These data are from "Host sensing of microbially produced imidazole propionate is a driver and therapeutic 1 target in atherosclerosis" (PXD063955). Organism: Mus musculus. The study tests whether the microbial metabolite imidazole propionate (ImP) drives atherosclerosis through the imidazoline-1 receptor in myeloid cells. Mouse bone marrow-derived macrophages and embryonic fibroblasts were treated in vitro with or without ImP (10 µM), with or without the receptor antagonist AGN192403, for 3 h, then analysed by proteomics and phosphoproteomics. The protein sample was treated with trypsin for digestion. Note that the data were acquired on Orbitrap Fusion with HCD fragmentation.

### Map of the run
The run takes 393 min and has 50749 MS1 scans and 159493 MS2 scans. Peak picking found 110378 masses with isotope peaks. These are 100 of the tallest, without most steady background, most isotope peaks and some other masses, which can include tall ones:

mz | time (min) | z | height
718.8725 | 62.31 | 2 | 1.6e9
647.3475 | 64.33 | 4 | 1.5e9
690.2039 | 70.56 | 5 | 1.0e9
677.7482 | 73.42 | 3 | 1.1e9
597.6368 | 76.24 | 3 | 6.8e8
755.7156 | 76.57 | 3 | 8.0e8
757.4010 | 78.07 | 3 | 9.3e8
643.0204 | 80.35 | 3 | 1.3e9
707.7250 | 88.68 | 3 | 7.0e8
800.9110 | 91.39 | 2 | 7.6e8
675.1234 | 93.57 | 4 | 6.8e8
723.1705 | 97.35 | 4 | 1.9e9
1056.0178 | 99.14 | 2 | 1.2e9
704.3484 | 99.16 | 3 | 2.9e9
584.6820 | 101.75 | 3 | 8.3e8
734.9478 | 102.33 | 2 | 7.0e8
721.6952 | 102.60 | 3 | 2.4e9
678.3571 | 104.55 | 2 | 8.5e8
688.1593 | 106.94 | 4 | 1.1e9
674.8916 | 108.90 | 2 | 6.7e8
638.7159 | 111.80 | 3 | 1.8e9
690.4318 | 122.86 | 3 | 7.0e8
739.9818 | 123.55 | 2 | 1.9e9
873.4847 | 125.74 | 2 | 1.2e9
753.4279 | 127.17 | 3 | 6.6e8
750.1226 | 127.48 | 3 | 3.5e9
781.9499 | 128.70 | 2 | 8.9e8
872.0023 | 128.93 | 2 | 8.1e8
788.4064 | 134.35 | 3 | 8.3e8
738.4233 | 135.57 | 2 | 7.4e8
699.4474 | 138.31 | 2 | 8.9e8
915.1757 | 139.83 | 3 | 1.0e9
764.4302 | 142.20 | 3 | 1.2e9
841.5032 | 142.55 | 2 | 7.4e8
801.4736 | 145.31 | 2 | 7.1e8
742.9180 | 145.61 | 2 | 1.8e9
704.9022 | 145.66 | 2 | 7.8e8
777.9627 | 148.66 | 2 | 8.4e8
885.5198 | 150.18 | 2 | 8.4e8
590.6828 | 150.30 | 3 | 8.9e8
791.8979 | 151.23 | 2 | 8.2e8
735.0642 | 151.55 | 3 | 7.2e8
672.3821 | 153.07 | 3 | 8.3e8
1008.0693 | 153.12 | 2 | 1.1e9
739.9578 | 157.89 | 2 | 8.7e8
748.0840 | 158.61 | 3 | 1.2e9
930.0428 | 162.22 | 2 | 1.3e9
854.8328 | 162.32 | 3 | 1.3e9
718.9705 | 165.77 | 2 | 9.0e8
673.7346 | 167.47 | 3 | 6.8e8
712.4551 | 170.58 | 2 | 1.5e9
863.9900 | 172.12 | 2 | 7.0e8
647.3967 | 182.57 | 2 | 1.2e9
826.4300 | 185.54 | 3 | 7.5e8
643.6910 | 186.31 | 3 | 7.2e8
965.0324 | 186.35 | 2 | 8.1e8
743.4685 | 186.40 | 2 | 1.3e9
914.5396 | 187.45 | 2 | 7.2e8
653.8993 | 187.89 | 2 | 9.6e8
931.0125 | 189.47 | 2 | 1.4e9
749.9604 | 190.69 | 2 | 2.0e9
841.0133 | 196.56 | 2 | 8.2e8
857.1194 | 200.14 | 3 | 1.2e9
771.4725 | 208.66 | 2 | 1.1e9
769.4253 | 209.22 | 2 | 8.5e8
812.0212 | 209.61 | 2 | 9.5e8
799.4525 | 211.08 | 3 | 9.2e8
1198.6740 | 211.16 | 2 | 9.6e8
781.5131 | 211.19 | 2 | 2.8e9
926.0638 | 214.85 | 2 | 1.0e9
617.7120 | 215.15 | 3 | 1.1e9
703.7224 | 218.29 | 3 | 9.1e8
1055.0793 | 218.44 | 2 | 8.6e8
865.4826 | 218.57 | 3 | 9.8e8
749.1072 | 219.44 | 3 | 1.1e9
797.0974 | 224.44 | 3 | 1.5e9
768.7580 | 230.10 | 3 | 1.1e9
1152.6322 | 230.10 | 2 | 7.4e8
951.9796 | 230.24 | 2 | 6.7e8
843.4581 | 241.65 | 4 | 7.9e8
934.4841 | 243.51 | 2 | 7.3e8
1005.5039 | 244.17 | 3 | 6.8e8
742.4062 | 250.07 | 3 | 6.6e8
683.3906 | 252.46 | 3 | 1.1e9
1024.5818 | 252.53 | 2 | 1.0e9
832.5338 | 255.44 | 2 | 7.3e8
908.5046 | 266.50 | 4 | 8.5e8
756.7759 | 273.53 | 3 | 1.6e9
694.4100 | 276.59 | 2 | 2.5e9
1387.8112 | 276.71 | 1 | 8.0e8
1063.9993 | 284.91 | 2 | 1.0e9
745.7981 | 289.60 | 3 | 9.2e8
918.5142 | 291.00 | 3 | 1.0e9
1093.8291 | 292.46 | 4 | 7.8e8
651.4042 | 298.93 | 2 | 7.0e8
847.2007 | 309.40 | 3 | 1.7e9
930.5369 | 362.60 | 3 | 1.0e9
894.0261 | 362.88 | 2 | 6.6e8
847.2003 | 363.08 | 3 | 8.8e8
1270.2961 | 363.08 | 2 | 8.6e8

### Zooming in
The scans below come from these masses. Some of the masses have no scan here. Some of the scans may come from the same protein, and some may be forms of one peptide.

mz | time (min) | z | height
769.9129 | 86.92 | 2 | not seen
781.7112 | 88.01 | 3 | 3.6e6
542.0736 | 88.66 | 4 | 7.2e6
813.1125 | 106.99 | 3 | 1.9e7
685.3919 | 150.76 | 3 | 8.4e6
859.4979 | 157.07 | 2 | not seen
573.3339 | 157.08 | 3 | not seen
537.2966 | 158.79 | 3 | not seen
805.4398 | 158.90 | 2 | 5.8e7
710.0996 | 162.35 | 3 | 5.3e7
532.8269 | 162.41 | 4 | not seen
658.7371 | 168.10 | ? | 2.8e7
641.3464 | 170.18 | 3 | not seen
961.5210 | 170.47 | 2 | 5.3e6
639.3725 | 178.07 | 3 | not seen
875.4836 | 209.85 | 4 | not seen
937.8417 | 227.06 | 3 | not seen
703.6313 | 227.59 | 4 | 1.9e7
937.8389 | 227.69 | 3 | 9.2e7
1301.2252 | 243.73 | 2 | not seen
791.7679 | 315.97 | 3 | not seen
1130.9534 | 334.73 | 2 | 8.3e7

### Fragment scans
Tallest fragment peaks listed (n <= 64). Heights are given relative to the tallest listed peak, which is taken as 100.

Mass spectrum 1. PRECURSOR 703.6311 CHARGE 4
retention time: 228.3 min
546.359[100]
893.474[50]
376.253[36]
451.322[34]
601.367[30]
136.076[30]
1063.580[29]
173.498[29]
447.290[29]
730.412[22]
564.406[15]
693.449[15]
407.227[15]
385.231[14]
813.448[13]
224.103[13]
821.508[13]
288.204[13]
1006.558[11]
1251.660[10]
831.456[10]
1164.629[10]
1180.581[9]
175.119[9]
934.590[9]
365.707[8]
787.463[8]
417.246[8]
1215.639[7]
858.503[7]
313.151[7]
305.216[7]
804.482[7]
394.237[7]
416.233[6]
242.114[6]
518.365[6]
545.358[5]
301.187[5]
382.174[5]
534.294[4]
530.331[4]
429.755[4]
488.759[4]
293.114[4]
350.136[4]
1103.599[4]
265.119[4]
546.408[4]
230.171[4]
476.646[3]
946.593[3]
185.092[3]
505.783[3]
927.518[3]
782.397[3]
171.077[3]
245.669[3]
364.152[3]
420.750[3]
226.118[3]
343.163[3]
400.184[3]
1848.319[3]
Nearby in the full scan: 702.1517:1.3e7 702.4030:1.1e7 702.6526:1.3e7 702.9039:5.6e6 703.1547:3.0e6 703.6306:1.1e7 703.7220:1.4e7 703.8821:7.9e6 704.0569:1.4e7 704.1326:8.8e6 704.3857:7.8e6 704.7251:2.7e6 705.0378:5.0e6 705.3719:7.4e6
Peptide call: (tmtpro)-APQETYADIGGLDNQIQEIK(tmtpro) (confidence 0.99)
Fragment ions: y1 451.322; y2 564.406; y3 693.449; y4 821.508; y5 934.590; b1 376.253; b3 601.367; b4 730.412; b5 831.456; b8 1180.581; y4-NH3 804.482; b5-H2O 813.448; internal LDN 343.163; internal YAD 350.136; internal GLDN 400.184; immonium Y 136.076; intact tag 305.216
Probably co-isolated: (tmtpro)-AAVPSGASTGIYEALELR [z=3] - y1 175.119; y2 288.204; y3 417.246; b2 447.290; y4 530.331; b3 546.359; b6 787.463; b7 858.503; y7 893.474; y8 1006.558; y9 1063.580; b10 1103.599; y10 1164.629; y11 1251.660

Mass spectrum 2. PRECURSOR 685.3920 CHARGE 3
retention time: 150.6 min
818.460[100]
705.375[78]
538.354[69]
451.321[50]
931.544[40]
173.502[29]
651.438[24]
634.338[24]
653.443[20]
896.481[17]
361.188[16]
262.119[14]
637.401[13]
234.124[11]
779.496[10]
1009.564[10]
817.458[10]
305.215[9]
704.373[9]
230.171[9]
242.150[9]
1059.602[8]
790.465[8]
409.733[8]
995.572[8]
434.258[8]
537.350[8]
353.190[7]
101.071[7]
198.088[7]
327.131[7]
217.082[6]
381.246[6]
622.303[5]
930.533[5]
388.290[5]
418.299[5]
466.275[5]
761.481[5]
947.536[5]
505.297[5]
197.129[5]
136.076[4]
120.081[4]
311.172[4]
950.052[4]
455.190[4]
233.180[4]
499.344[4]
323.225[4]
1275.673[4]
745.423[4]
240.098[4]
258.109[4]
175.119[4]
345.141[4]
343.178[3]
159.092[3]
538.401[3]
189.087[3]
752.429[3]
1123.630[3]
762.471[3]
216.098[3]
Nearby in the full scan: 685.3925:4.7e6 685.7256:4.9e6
Peptide call: (tmtpro)-EAEALIQSEQLSK(tmtpro) (confidence 0.99)
Fragment ions: y1 451.321; y2 538.354; y3 651.438; y4 779.496; y6 995.572; y7 1123.630; b1 434.258; b2 505.297; b3 634.338; b4 705.375; b5 818.460; b6 931.544; b7 1059.602; b9 1275.673; y4-H2O 761.481; y4-NH3 762.471; y4-H2O++ 381.246; a5 790.465; internal SE-CO 189.087; internal QS-H2O 198.088; internal QS 216.098; internal SE 217.082; internal EQ-H2O 240.098; internal IQ 242.150; internal EQ 258.109; internal QSE-H2O 327.131; internal QSE 345.141; immonium Q 101.071; intact tag 305.215

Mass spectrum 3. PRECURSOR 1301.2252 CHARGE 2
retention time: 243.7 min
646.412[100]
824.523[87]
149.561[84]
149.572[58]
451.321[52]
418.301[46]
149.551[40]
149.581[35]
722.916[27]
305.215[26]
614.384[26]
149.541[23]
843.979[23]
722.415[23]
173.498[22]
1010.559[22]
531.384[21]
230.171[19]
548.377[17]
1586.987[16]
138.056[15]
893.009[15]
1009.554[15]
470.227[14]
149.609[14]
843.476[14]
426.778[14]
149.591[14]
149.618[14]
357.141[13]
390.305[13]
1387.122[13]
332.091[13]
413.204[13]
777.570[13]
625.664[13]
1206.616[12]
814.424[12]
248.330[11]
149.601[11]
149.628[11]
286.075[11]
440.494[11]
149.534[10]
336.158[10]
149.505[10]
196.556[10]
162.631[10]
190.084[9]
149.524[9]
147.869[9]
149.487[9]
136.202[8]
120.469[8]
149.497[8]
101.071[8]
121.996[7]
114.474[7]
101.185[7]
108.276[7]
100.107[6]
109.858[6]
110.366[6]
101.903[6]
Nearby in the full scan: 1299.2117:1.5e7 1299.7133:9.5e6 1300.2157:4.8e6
Peptide call: (tmtpro)-LLDPQTNTEIANYPIYK(tmtpro) (confidence 0.90)
Fragment ions: y1 451.321; y2 614.384; y4 824.523; b1 418.301; b2 531.384; b3 646.412; a1 390.305; immonium Q 101.071; intact tag 305.215

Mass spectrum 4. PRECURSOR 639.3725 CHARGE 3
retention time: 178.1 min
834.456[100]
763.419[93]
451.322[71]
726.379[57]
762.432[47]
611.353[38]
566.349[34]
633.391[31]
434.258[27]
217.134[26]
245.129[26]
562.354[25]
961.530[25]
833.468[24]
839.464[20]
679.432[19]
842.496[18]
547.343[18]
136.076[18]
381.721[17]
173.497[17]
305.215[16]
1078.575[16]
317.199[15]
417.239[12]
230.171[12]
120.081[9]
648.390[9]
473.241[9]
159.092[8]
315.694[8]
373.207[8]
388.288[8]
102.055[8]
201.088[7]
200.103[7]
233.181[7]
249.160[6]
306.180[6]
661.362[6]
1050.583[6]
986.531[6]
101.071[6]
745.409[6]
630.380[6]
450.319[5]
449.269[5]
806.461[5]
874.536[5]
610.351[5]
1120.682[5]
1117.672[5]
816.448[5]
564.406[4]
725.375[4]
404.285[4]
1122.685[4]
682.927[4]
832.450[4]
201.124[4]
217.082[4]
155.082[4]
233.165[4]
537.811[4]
Peptide call: (tmtpro)-GSLAEAQIYLDK(tmtpro) (confidence 0.99)
Fragment ions: y1 451.322; y2 566.349; y3 679.432; y4 842.496; b2 449.269; b3 562.354; b4 633.391; b5 762.432; b6 833.468; b7 961.530; immonium Q 101.071; immonium E 102.055; immonium Y 136.076; intact tag 305.215

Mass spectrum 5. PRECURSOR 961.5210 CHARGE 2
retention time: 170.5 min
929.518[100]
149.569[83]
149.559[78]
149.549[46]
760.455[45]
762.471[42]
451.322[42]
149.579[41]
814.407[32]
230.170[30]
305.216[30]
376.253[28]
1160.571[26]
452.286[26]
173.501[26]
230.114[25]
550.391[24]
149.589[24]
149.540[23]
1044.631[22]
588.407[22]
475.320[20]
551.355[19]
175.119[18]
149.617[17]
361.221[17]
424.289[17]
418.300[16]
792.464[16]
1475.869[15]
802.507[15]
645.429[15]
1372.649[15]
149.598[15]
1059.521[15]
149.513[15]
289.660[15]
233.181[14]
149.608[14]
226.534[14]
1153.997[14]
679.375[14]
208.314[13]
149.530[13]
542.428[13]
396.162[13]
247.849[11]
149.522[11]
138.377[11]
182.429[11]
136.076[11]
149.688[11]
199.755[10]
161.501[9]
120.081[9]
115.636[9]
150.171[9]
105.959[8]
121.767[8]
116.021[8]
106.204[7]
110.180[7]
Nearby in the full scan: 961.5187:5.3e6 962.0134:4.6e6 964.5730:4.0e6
Peptide call: (tmtpro)-FVGSC(cam)GFTPDVK(tmtpro) (confidence 0.99)
Fragment ions: y1 451.322; y2 550.391; y4 762.471; b1 452.286; b2 551.355; b7 1059.521; b8 1160.571; b10 1372.649; a1 424.289; immonium F 120.081; intact tag 305.216

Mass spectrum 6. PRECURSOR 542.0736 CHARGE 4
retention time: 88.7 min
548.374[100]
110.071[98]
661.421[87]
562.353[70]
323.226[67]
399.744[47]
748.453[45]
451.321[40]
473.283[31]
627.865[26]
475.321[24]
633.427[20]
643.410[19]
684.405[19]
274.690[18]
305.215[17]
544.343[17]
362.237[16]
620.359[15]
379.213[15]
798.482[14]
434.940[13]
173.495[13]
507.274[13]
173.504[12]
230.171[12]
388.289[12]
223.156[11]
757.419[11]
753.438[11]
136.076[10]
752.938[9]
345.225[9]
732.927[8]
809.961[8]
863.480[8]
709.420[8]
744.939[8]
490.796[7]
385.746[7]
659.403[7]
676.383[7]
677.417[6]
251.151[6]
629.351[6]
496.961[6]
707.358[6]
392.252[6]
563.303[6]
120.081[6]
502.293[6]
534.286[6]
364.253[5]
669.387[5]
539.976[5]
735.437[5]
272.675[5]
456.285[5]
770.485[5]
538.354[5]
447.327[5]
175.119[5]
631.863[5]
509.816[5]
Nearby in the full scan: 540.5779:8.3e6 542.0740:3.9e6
Peptide call: (tmtpro)-GLVSHLFPHRHQK(tmtpro) picked at isotope +1 (confidence 0.50) or (tmtpro)-GLVSHLFPHRHQ(deam)K(tmtpro) (confidence 0.30)
Fragment ions (first sequence): y1 451.321; b1 362.237; b2 475.321; b4 661.421; b5 798.482; b5++ 399.744; b6++ 456.285; y2-NH3 562.353; b4-H2O 643.410; a2 447.327; a4 633.427; a5 770.485; immonium H 110.071; immonium F 120.081; intact tag 305.215

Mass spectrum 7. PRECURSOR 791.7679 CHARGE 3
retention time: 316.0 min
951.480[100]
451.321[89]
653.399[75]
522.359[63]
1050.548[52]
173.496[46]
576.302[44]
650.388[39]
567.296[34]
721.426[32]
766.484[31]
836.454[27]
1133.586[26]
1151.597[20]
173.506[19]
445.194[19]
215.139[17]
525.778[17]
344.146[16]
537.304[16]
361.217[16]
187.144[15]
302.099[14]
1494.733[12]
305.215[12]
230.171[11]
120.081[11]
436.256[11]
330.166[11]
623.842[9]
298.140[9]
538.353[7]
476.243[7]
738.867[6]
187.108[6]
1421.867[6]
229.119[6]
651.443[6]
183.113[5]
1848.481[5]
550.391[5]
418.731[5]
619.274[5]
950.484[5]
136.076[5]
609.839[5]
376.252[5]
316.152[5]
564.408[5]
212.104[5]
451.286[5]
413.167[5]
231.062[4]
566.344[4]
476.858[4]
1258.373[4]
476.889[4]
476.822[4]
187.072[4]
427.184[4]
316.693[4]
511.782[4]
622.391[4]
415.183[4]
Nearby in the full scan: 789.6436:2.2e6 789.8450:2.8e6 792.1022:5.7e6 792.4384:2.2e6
Peptide call: (tmtpro)-MTLADDVTLDDLIMAK(tmtpro) (confidence 0.99)
Fragment ions: y1 451.321; y2 522.359; y3 653.399; y4 766.484; b1 436.256; b2 537.304; b3 650.388; b4 721.426; b5 836.454; b6 951.480; b7 1050.548; b8 1151.597; b11 1494.733; b8-H2O 1133.586; a3 622.391; internal AD 187.072; internal TL-CO 187.144; internal TL 215.139; internal LD 229.119; internal DD 231.062; internal DVT-H2O 298.140; internal ADD 302.099; internal DVT 316.152; internal TLD 330.166; internal LDD 344.146; internal LADD 415.183; internal TLDD 445.194; intact tag 305.215

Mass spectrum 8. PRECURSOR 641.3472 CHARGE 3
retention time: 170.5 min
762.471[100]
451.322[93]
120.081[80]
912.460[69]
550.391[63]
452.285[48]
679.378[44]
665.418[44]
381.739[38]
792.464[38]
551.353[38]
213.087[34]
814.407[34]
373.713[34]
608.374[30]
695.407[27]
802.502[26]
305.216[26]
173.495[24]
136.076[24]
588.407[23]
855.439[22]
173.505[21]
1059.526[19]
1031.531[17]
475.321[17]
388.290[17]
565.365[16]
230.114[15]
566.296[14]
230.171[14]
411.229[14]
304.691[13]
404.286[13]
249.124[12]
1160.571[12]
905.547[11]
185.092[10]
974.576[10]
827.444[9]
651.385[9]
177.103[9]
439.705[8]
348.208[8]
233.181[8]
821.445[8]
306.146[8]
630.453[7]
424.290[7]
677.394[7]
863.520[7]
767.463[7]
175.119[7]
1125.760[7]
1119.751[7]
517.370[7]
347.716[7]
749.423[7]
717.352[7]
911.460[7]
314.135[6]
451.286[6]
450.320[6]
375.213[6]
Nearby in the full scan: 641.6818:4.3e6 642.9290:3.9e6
Same neutral mass as scan 5, in a different charge state and at about the same time. Recurring here: scan 5's b1, b2, b7, b8, y1, y2 and y4.
Peptide call: (tmtpro)-FVGSC(cam)GFTPDVK(tmtpro) (confidence 0.99)
Fragment ions: y1 451.322; y2 550.391; y3 665.418; y4 762.471; y4++ 381.739; y5 863.520; b1 452.285; b2 551.353; b3 608.374; b4 695.407; b5 855.439; b6 912.460; b7 1059.526; b8 1160.571; b4-H2O 677.394; a1 424.290; a5 827.444; a7 1031.531; internal PD-CO 185.092; internal PD 213.087; internal FT 249.124; internal GFT 306.146; internal TPD 314.135; immonium F 120.081; intact tag 305.216

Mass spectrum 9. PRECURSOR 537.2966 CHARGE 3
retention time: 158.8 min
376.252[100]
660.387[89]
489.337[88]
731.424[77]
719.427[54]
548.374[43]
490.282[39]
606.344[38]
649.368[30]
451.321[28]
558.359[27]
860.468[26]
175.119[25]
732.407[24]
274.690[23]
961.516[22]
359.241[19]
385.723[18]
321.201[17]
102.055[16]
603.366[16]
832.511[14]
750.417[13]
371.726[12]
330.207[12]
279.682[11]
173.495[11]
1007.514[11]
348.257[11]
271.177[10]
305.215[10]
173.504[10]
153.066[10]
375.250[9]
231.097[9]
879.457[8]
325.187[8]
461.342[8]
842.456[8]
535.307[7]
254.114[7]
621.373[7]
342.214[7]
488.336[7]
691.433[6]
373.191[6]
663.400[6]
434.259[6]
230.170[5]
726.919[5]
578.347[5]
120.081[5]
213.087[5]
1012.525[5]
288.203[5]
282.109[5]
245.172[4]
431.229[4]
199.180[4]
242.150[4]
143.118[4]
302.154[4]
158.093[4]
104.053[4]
Peptide call: (tmtpro)-AIC(cam)TEAGLMALR (confidence 0.99)
Fragment ions: y1 175.119; y2 288.203; y3 359.241; y4 490.282; y5 603.366; y6 660.387; y7 731.424; y8 860.468; y9 961.516; b1 376.252; b2 489.337; b3 649.368; b4 750.417; b5 879.457; b7 1007.514; y1-NH3 158.093; y2-NH3 271.177; y3-NH3 342.214; y8-H2O 842.456; b4-H2O 732.407; a1 348.257; a2 461.342; a3 621.373; internal TE-H2O 213.087; internal TE 231.097; internal AGL 242.150; internal GLM 302.154; internal AGLM 373.191; immonium E 102.055; immonium M 104.053; intact tag 305.215

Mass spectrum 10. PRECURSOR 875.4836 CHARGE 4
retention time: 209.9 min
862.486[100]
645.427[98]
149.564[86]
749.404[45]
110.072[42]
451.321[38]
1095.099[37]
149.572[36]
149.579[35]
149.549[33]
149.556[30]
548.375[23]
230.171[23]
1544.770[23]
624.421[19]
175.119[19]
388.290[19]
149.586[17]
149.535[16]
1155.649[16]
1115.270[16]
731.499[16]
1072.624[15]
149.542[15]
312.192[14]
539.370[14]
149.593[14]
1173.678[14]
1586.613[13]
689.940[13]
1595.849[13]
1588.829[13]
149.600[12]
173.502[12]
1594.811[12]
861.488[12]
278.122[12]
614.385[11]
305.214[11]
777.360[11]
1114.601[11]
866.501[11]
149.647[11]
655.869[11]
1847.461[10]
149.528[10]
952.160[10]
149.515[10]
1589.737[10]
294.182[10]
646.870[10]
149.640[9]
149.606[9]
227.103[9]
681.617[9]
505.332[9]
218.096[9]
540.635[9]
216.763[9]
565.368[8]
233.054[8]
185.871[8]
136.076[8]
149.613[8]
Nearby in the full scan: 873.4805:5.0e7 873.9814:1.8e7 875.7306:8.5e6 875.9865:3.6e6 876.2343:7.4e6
Peptide call: (tmtpro)-ESVELPLTHPEYYEEMGIK(tmtpro)PPK(tmtpro) (confidence 0.99)
Fragment ions: y1 451.321; y2 548.375; y3 645.427; y4++ 539.370; y6++ 624.421; y7++ 689.940; y13++ 1095.099; b4 749.404; b5 862.486; b7 1072.624; b8 1173.678; b9++ 655.869; b19+++ 952.160; b8-H2O 1155.649; b9-H2O++ 646.870; internal PE 227.103; internal PLT-H2O 294.182; internal PLT 312.192; immonium H 110.072; immonium Y 136.076; intact tag 305.214

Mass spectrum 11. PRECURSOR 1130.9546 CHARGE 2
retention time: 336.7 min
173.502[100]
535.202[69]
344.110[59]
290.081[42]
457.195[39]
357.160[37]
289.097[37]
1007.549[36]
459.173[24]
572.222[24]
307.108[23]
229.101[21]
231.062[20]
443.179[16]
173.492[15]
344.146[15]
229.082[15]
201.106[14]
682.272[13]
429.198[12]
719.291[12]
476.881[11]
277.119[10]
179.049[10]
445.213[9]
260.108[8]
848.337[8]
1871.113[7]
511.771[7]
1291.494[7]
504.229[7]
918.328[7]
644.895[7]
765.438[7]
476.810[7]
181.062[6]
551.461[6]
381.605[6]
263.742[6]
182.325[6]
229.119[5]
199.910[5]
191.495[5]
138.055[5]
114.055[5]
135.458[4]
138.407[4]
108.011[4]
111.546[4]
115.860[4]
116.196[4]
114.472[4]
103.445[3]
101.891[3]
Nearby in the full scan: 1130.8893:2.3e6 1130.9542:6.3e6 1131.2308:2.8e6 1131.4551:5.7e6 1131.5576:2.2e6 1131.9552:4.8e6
Peptide call: no reliable match

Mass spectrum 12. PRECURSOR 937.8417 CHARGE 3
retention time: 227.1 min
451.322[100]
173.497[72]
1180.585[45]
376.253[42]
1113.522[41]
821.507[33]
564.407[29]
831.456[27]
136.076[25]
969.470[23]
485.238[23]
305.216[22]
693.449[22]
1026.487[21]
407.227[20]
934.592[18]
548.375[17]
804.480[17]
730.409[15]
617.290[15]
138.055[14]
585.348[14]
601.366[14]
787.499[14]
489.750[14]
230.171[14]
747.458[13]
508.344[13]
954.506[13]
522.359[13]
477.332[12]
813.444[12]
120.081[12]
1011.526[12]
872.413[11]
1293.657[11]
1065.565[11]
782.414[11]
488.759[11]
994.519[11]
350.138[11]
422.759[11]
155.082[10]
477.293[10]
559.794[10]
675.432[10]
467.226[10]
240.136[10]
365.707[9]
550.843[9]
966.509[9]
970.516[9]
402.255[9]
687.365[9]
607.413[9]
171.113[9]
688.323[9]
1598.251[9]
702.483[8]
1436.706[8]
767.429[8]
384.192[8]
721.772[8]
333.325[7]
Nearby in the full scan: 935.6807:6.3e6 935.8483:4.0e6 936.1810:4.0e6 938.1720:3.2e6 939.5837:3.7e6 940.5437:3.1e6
Same neutral mass as scan 1, in a different charge state. Recurring here: that scan's b4, b5, b8, y1, y2, y3, y4 and y5.
Peptide call: (tmtpro)-APQETYADIGGLDNQIQEIK(tmtpro) (confidence 0.99)
Fragment ions: y1 451.322; y2 564.407; y3 693.449; y4 821.507; y5 934.592; b1 376.253; b3 601.366; b4 730.409; b5 831.456; b6 994.519; b7 1065.565; b8 1180.585; y3-H2O 675.432; y4-NH3 804.480; y4-H2O++ 402.255; b5-H2O 813.444; internal IG 171.113; internal YAD 350.138; immonium Y 136.076; intact tag 305.216

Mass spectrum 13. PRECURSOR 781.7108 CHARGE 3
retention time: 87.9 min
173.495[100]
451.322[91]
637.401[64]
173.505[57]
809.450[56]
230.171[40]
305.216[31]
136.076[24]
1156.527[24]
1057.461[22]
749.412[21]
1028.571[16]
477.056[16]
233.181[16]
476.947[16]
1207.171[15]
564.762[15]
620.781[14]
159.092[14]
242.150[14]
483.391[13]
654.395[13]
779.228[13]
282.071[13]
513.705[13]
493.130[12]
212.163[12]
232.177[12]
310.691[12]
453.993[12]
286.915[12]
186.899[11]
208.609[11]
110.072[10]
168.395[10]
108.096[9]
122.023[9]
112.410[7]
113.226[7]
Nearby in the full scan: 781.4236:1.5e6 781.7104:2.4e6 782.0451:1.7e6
Peptide call: IQSTLHC(cam)C(cam)GVTNYGDWK(tmtpro) (confidence 0.90)
Fragment ions: y1 451.322; y2 637.401; y4 809.450; b2 242.150; b9 1057.461; b10 1156.527; y2-NH3++ 310.691; b11-NH3++ 620.781; immonium H 110.072; immonium Y 136.076; immonium W 159.092; intact tag 305.216

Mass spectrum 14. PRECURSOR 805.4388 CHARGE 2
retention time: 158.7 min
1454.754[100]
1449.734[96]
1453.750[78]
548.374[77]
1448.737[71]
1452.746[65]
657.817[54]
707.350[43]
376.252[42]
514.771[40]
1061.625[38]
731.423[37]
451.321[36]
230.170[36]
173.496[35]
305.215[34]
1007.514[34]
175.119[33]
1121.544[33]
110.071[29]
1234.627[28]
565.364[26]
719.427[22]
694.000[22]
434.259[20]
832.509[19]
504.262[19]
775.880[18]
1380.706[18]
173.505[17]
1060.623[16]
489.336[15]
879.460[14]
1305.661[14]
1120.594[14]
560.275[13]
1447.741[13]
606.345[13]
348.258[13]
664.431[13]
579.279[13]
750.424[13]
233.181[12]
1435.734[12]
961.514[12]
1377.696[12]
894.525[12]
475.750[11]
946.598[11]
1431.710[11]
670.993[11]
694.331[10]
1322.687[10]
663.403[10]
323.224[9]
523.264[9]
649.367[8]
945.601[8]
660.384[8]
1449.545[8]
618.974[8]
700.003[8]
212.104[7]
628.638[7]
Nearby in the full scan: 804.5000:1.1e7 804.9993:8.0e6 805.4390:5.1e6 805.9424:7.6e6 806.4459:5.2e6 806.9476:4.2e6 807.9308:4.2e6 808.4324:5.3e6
The same neutral mass as scan 9, in a different charge state and at about the same time. The peaks in common include scan 9's b2, b3, b5, b7, y1, y6, y7 and y9.
Peptide call: (tmtpro)-AIC(cam)TEAGLMALR (confidence 0.99)
Fragment ions: y1 175.119; y6 660.384; y7 731.423; y9 961.514; y10 1121.544; y11 1234.627; b1 376.252; b2 489.336; b3 649.367; b5 879.460; b7 1007.514; b8 1120.594; b10 1322.687; a1 348.258; intact tag 305.215

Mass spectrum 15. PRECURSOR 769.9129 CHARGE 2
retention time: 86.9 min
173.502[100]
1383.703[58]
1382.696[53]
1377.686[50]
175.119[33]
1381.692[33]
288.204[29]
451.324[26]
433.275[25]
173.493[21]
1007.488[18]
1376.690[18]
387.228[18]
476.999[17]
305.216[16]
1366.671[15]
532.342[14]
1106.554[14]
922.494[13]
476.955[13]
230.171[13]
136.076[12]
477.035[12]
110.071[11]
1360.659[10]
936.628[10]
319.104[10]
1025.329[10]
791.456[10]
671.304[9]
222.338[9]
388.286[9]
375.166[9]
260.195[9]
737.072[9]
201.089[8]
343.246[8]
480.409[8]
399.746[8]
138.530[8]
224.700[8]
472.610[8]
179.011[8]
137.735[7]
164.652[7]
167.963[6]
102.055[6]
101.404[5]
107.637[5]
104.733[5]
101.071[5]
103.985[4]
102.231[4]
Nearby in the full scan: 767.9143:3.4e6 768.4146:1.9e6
Peptide call: (tmtpro)-QVSTAMAEEIR (confidence 0.99)
Fragment ions: y1 175.119; y2 288.204; y9 1007.488; y10 1106.554; b1 433.275; b2 532.342; b5 791.456; b6 922.494; immonium Q 101.071; immonium E 102.055; intact tag 305.216

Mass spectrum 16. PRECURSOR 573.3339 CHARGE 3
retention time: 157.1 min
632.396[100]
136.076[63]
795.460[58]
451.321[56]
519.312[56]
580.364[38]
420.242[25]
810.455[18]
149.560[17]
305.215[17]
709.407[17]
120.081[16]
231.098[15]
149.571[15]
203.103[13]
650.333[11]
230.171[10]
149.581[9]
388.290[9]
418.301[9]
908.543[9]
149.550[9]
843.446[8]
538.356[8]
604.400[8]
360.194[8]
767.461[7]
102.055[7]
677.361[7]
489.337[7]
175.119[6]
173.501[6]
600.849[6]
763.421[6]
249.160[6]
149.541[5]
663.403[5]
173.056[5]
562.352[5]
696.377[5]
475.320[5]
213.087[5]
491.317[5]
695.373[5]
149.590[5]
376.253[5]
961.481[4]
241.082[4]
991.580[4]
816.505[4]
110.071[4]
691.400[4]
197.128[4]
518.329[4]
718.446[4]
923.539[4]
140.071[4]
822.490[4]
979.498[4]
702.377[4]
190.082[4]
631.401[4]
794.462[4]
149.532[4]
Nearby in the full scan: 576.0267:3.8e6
Peptide call: (tmtpro)-DVIYLTEEK(tmtpro) (confidence 0.99)
Fragment ions: y1 451.321; y2 580.364; y3 709.407; y4 810.455; y5 923.539; b1 420.242; b2 519.312; b3 632.396; b4 795.460; b5 908.543; y2-H2O 562.352; y3-H2O 691.400; b6-H2O 991.580; a2 491.317; a3 604.400; a4 767.461; internal TE-CO 203.103; internal TE-H2O 213.087; internal TE 231.098; immonium E 102.055; immonium Y 136.076; intact tag 305.215

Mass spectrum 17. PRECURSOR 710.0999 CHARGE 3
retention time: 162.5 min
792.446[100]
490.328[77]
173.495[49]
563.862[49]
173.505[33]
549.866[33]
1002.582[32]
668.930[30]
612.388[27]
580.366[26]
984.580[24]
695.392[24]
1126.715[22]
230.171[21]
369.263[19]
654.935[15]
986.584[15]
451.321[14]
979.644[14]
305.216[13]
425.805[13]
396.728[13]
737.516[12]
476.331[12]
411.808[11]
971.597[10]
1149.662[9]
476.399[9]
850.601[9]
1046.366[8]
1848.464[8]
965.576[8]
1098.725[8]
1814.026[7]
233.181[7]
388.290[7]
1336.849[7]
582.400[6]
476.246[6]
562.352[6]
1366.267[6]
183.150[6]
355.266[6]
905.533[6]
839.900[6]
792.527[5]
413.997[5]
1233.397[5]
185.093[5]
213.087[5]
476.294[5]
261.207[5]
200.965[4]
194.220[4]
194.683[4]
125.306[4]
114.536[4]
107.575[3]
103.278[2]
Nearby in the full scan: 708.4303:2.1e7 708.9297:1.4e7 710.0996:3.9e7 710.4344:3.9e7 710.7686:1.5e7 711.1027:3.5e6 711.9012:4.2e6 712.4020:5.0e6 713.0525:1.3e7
Peptide call: (tmtpro)-K(tmtpro)IEFPLPDEK(tmtpro) (confidence 0.99)
Fragment ions: y1 451.321; y2 580.366; y3 695.392; y4 792.446; y4++ 396.728; y5 905.533; y6 1002.582; y7 1149.662; b1 737.516; b1++ 369.263; b2 850.601; b2++ 425.805; b3 979.644; b3++ 490.328; b4 1126.715; b4++ 563.862; b5++ 612.388; b6 1336.849; b6++ 668.930; y2-H2O 562.352; y6-H2O 984.580; a4 1098.725; internal PD-CO 185.093; internal PD 213.087; intact tag 305.216

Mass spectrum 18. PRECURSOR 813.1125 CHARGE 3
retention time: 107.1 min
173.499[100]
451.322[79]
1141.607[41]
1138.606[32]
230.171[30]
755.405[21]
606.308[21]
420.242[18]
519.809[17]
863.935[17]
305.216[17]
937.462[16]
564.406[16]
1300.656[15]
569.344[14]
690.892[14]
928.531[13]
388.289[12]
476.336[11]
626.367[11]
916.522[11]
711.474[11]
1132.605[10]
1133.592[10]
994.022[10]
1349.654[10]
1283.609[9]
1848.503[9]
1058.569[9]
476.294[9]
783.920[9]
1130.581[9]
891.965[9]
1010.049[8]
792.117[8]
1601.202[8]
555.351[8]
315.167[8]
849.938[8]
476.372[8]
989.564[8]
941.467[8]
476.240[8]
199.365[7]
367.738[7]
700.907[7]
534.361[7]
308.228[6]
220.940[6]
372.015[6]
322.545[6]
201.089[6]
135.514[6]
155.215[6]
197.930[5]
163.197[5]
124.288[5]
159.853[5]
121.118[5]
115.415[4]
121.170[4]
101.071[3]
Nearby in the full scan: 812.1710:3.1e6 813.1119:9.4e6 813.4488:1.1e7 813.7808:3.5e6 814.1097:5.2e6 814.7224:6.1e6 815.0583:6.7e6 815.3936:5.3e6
Peptide call: (tmtpro)-DADK(tmtpro)VNEEGC(cam)FIK(tmtpro) (confidence 0.99)
Fragment ions: y1 451.322; y2 564.406; y3 711.474; y5 928.531; y8 1300.656; y10++ 916.522; b1 420.242; b3 606.308; b4++ 519.809; b5++ 569.344; b6++ 626.367; b7++ 690.892; b8++ 755.405; b9++ 783.920; b10++ 863.935; b11++ 937.462; b12++ 994.022; intact tag 305.216

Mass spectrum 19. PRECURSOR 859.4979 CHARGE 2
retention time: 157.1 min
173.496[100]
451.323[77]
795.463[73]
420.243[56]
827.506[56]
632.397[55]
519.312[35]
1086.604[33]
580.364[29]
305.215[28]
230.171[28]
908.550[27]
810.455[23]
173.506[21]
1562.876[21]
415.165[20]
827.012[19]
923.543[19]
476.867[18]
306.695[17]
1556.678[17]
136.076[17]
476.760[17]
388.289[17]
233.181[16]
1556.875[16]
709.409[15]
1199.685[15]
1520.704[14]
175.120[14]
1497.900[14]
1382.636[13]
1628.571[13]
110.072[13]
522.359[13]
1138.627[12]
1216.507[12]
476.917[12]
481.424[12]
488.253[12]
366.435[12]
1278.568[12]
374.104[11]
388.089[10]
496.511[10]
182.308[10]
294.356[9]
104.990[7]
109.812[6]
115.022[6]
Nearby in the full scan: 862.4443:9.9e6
The same neutral mass as scan 16, in a different charge state and at about the same time. Recurring here: that scan's b3, b4, b5, y1, y2, y3, y4 and y5.
Peptide call: (tmtpro)-DVIYLTEEK(tmtpro) (confidence 0.99)
Fragment ions: y1 451.323; y2 580.364; y3 709.409; y4 810.455; y5 923.543; y6 1086.604; y7 1199.685; b1 420.243; b2 519.312; b3 632.397; b4 795.463; b5 908.550; b7 1138.627; immonium Y 136.076; intact tag 305.215

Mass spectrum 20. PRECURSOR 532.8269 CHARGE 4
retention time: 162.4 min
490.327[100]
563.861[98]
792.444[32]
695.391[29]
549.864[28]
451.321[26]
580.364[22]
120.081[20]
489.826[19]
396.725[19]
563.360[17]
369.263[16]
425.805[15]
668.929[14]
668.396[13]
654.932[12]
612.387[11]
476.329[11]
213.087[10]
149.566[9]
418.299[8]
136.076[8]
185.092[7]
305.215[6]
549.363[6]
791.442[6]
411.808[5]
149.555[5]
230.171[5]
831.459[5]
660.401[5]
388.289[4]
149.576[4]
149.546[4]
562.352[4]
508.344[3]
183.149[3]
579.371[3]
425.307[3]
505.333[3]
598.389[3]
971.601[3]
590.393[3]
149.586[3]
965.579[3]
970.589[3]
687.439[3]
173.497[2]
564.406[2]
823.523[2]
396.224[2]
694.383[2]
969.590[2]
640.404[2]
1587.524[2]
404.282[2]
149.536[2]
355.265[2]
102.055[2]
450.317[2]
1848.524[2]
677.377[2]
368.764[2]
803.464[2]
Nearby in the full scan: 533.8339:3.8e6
The same neutral mass as scan 17, in a different charge state and at about the same time. Recurring here: scan 17's b4++, b5++, b6++, y1, y2, y3, y4 and y4++.
Peptide call: (tmtpro)-K(tmtpro)IEFPLPDEK(tmtpro) (confidence 0.99)
Fragment ions: y1 451.321; y2 580.364; y3 695.391; y4 792.444; y4++ 396.725; b1++ 369.263; b2++ 425.805; b3++ 490.327; b4++ 563.861; b5++ 612.387; b6++ 668.929; y2-H2O 562.352; y3-H2O 677.377; internal PD-CO 185.092; internal PD 213.087; immonium E 102.055; immonium F 120.081; intact tag 305.215

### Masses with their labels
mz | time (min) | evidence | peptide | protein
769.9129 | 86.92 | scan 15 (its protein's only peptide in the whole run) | (tmtpro)-QVSTAMAEEIR | Mfn2 (rests on one peptide)
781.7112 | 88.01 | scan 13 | IQSTLHC(cam)C(cam)GVTNYGDWK(tmtpro) | Tspan6
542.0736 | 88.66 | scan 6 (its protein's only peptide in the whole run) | (tmtpro)-GLVSHLFPHRHQK(tmtpro) picked at isotope +1 (uncertain) | Nme4 (rests on one peptide)
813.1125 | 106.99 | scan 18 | (tmtpro)-DADK(tmtpro)VNEEGC(cam)FIK(tmtpro) | Tspan6
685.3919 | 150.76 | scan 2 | (tmtpro)-EAEALIQSEQLSK(tmtpro) | Ifit1
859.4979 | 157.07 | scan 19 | (tmtpro)-DVIYLTEEK(tmtpro) | Ube3a
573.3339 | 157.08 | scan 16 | (tmtpro)-DVIYLTEEK(tmtpro) | Ube3a
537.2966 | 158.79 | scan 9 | (tmtpro)-AIC(cam)TEAGLMALR | Psmc1
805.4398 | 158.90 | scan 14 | (tmtpro)-AIC(cam)TEAGLMALR | Psmc1
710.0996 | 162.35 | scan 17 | (tmtpro)-K(tmtpro)IEFPLPDEK(tmtpro) | Psmc1
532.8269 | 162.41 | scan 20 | (tmtpro)-K(tmtpro)IEFPLPDEK(tmtpro) | Psmc1
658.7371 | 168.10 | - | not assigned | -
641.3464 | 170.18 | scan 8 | (tmtpro)-FVGSC(cam)GFTPDVK(tmtpro) | Tbl2
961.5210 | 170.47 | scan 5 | (tmtpro)-FVGSC(cam)GFTPDVK(tmtpro) | Tbl2
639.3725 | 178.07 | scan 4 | (tmtpro)-GSLAEAQIYLDK(tmtpro) | Ifit1
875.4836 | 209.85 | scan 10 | (tmtpro)-ESVELPLTHPEYYEEMGIK(tmtpro)PPK(tmtpro) | Psmc1
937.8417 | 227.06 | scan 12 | (tmtpro)-APQETYADIGGLDNQIQEIK(tmtpro) | Psmc1
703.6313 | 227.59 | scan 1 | (tmtpro)-APQETYADIGGLDNQIQEIK(tmtpro) | Psmc1
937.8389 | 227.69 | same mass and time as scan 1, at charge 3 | (tmtpro)-APQETYADIGGLDNQIQEIK(tmtpro) | Psmc1
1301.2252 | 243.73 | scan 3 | (tmtpro)-LLDPQTNTEIANYPIYK(tmtpro) | Rabgap1
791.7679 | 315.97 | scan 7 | (tmtpro)-MTLADDVTLDDLIMAK(tmtpro) | Psmc1
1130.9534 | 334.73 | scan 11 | not assigned | -

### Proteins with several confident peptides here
- Scans 1, 7, 9, 10, 12, 14, 17 and 20: 5 peptides of 26S proteasome regulatory subunit 4 (Psmc1, P62192). These scans cover residues 179-220, 350-359, 372-387 and 397-408 of its 440 residues.
- Scans 2 and 4: 2 peptides of Antiviral innate immune response effector IFIT1 (Ifit1, Q64282). These scans cover residues 77-89 and 106-117 of its 463 residues.
- Scans 13 and 18: 2 peptides of Tetraspanin-6 (Tspan6, O70401). These scans cover residues 147-163 and 188-200 of its 245 residues.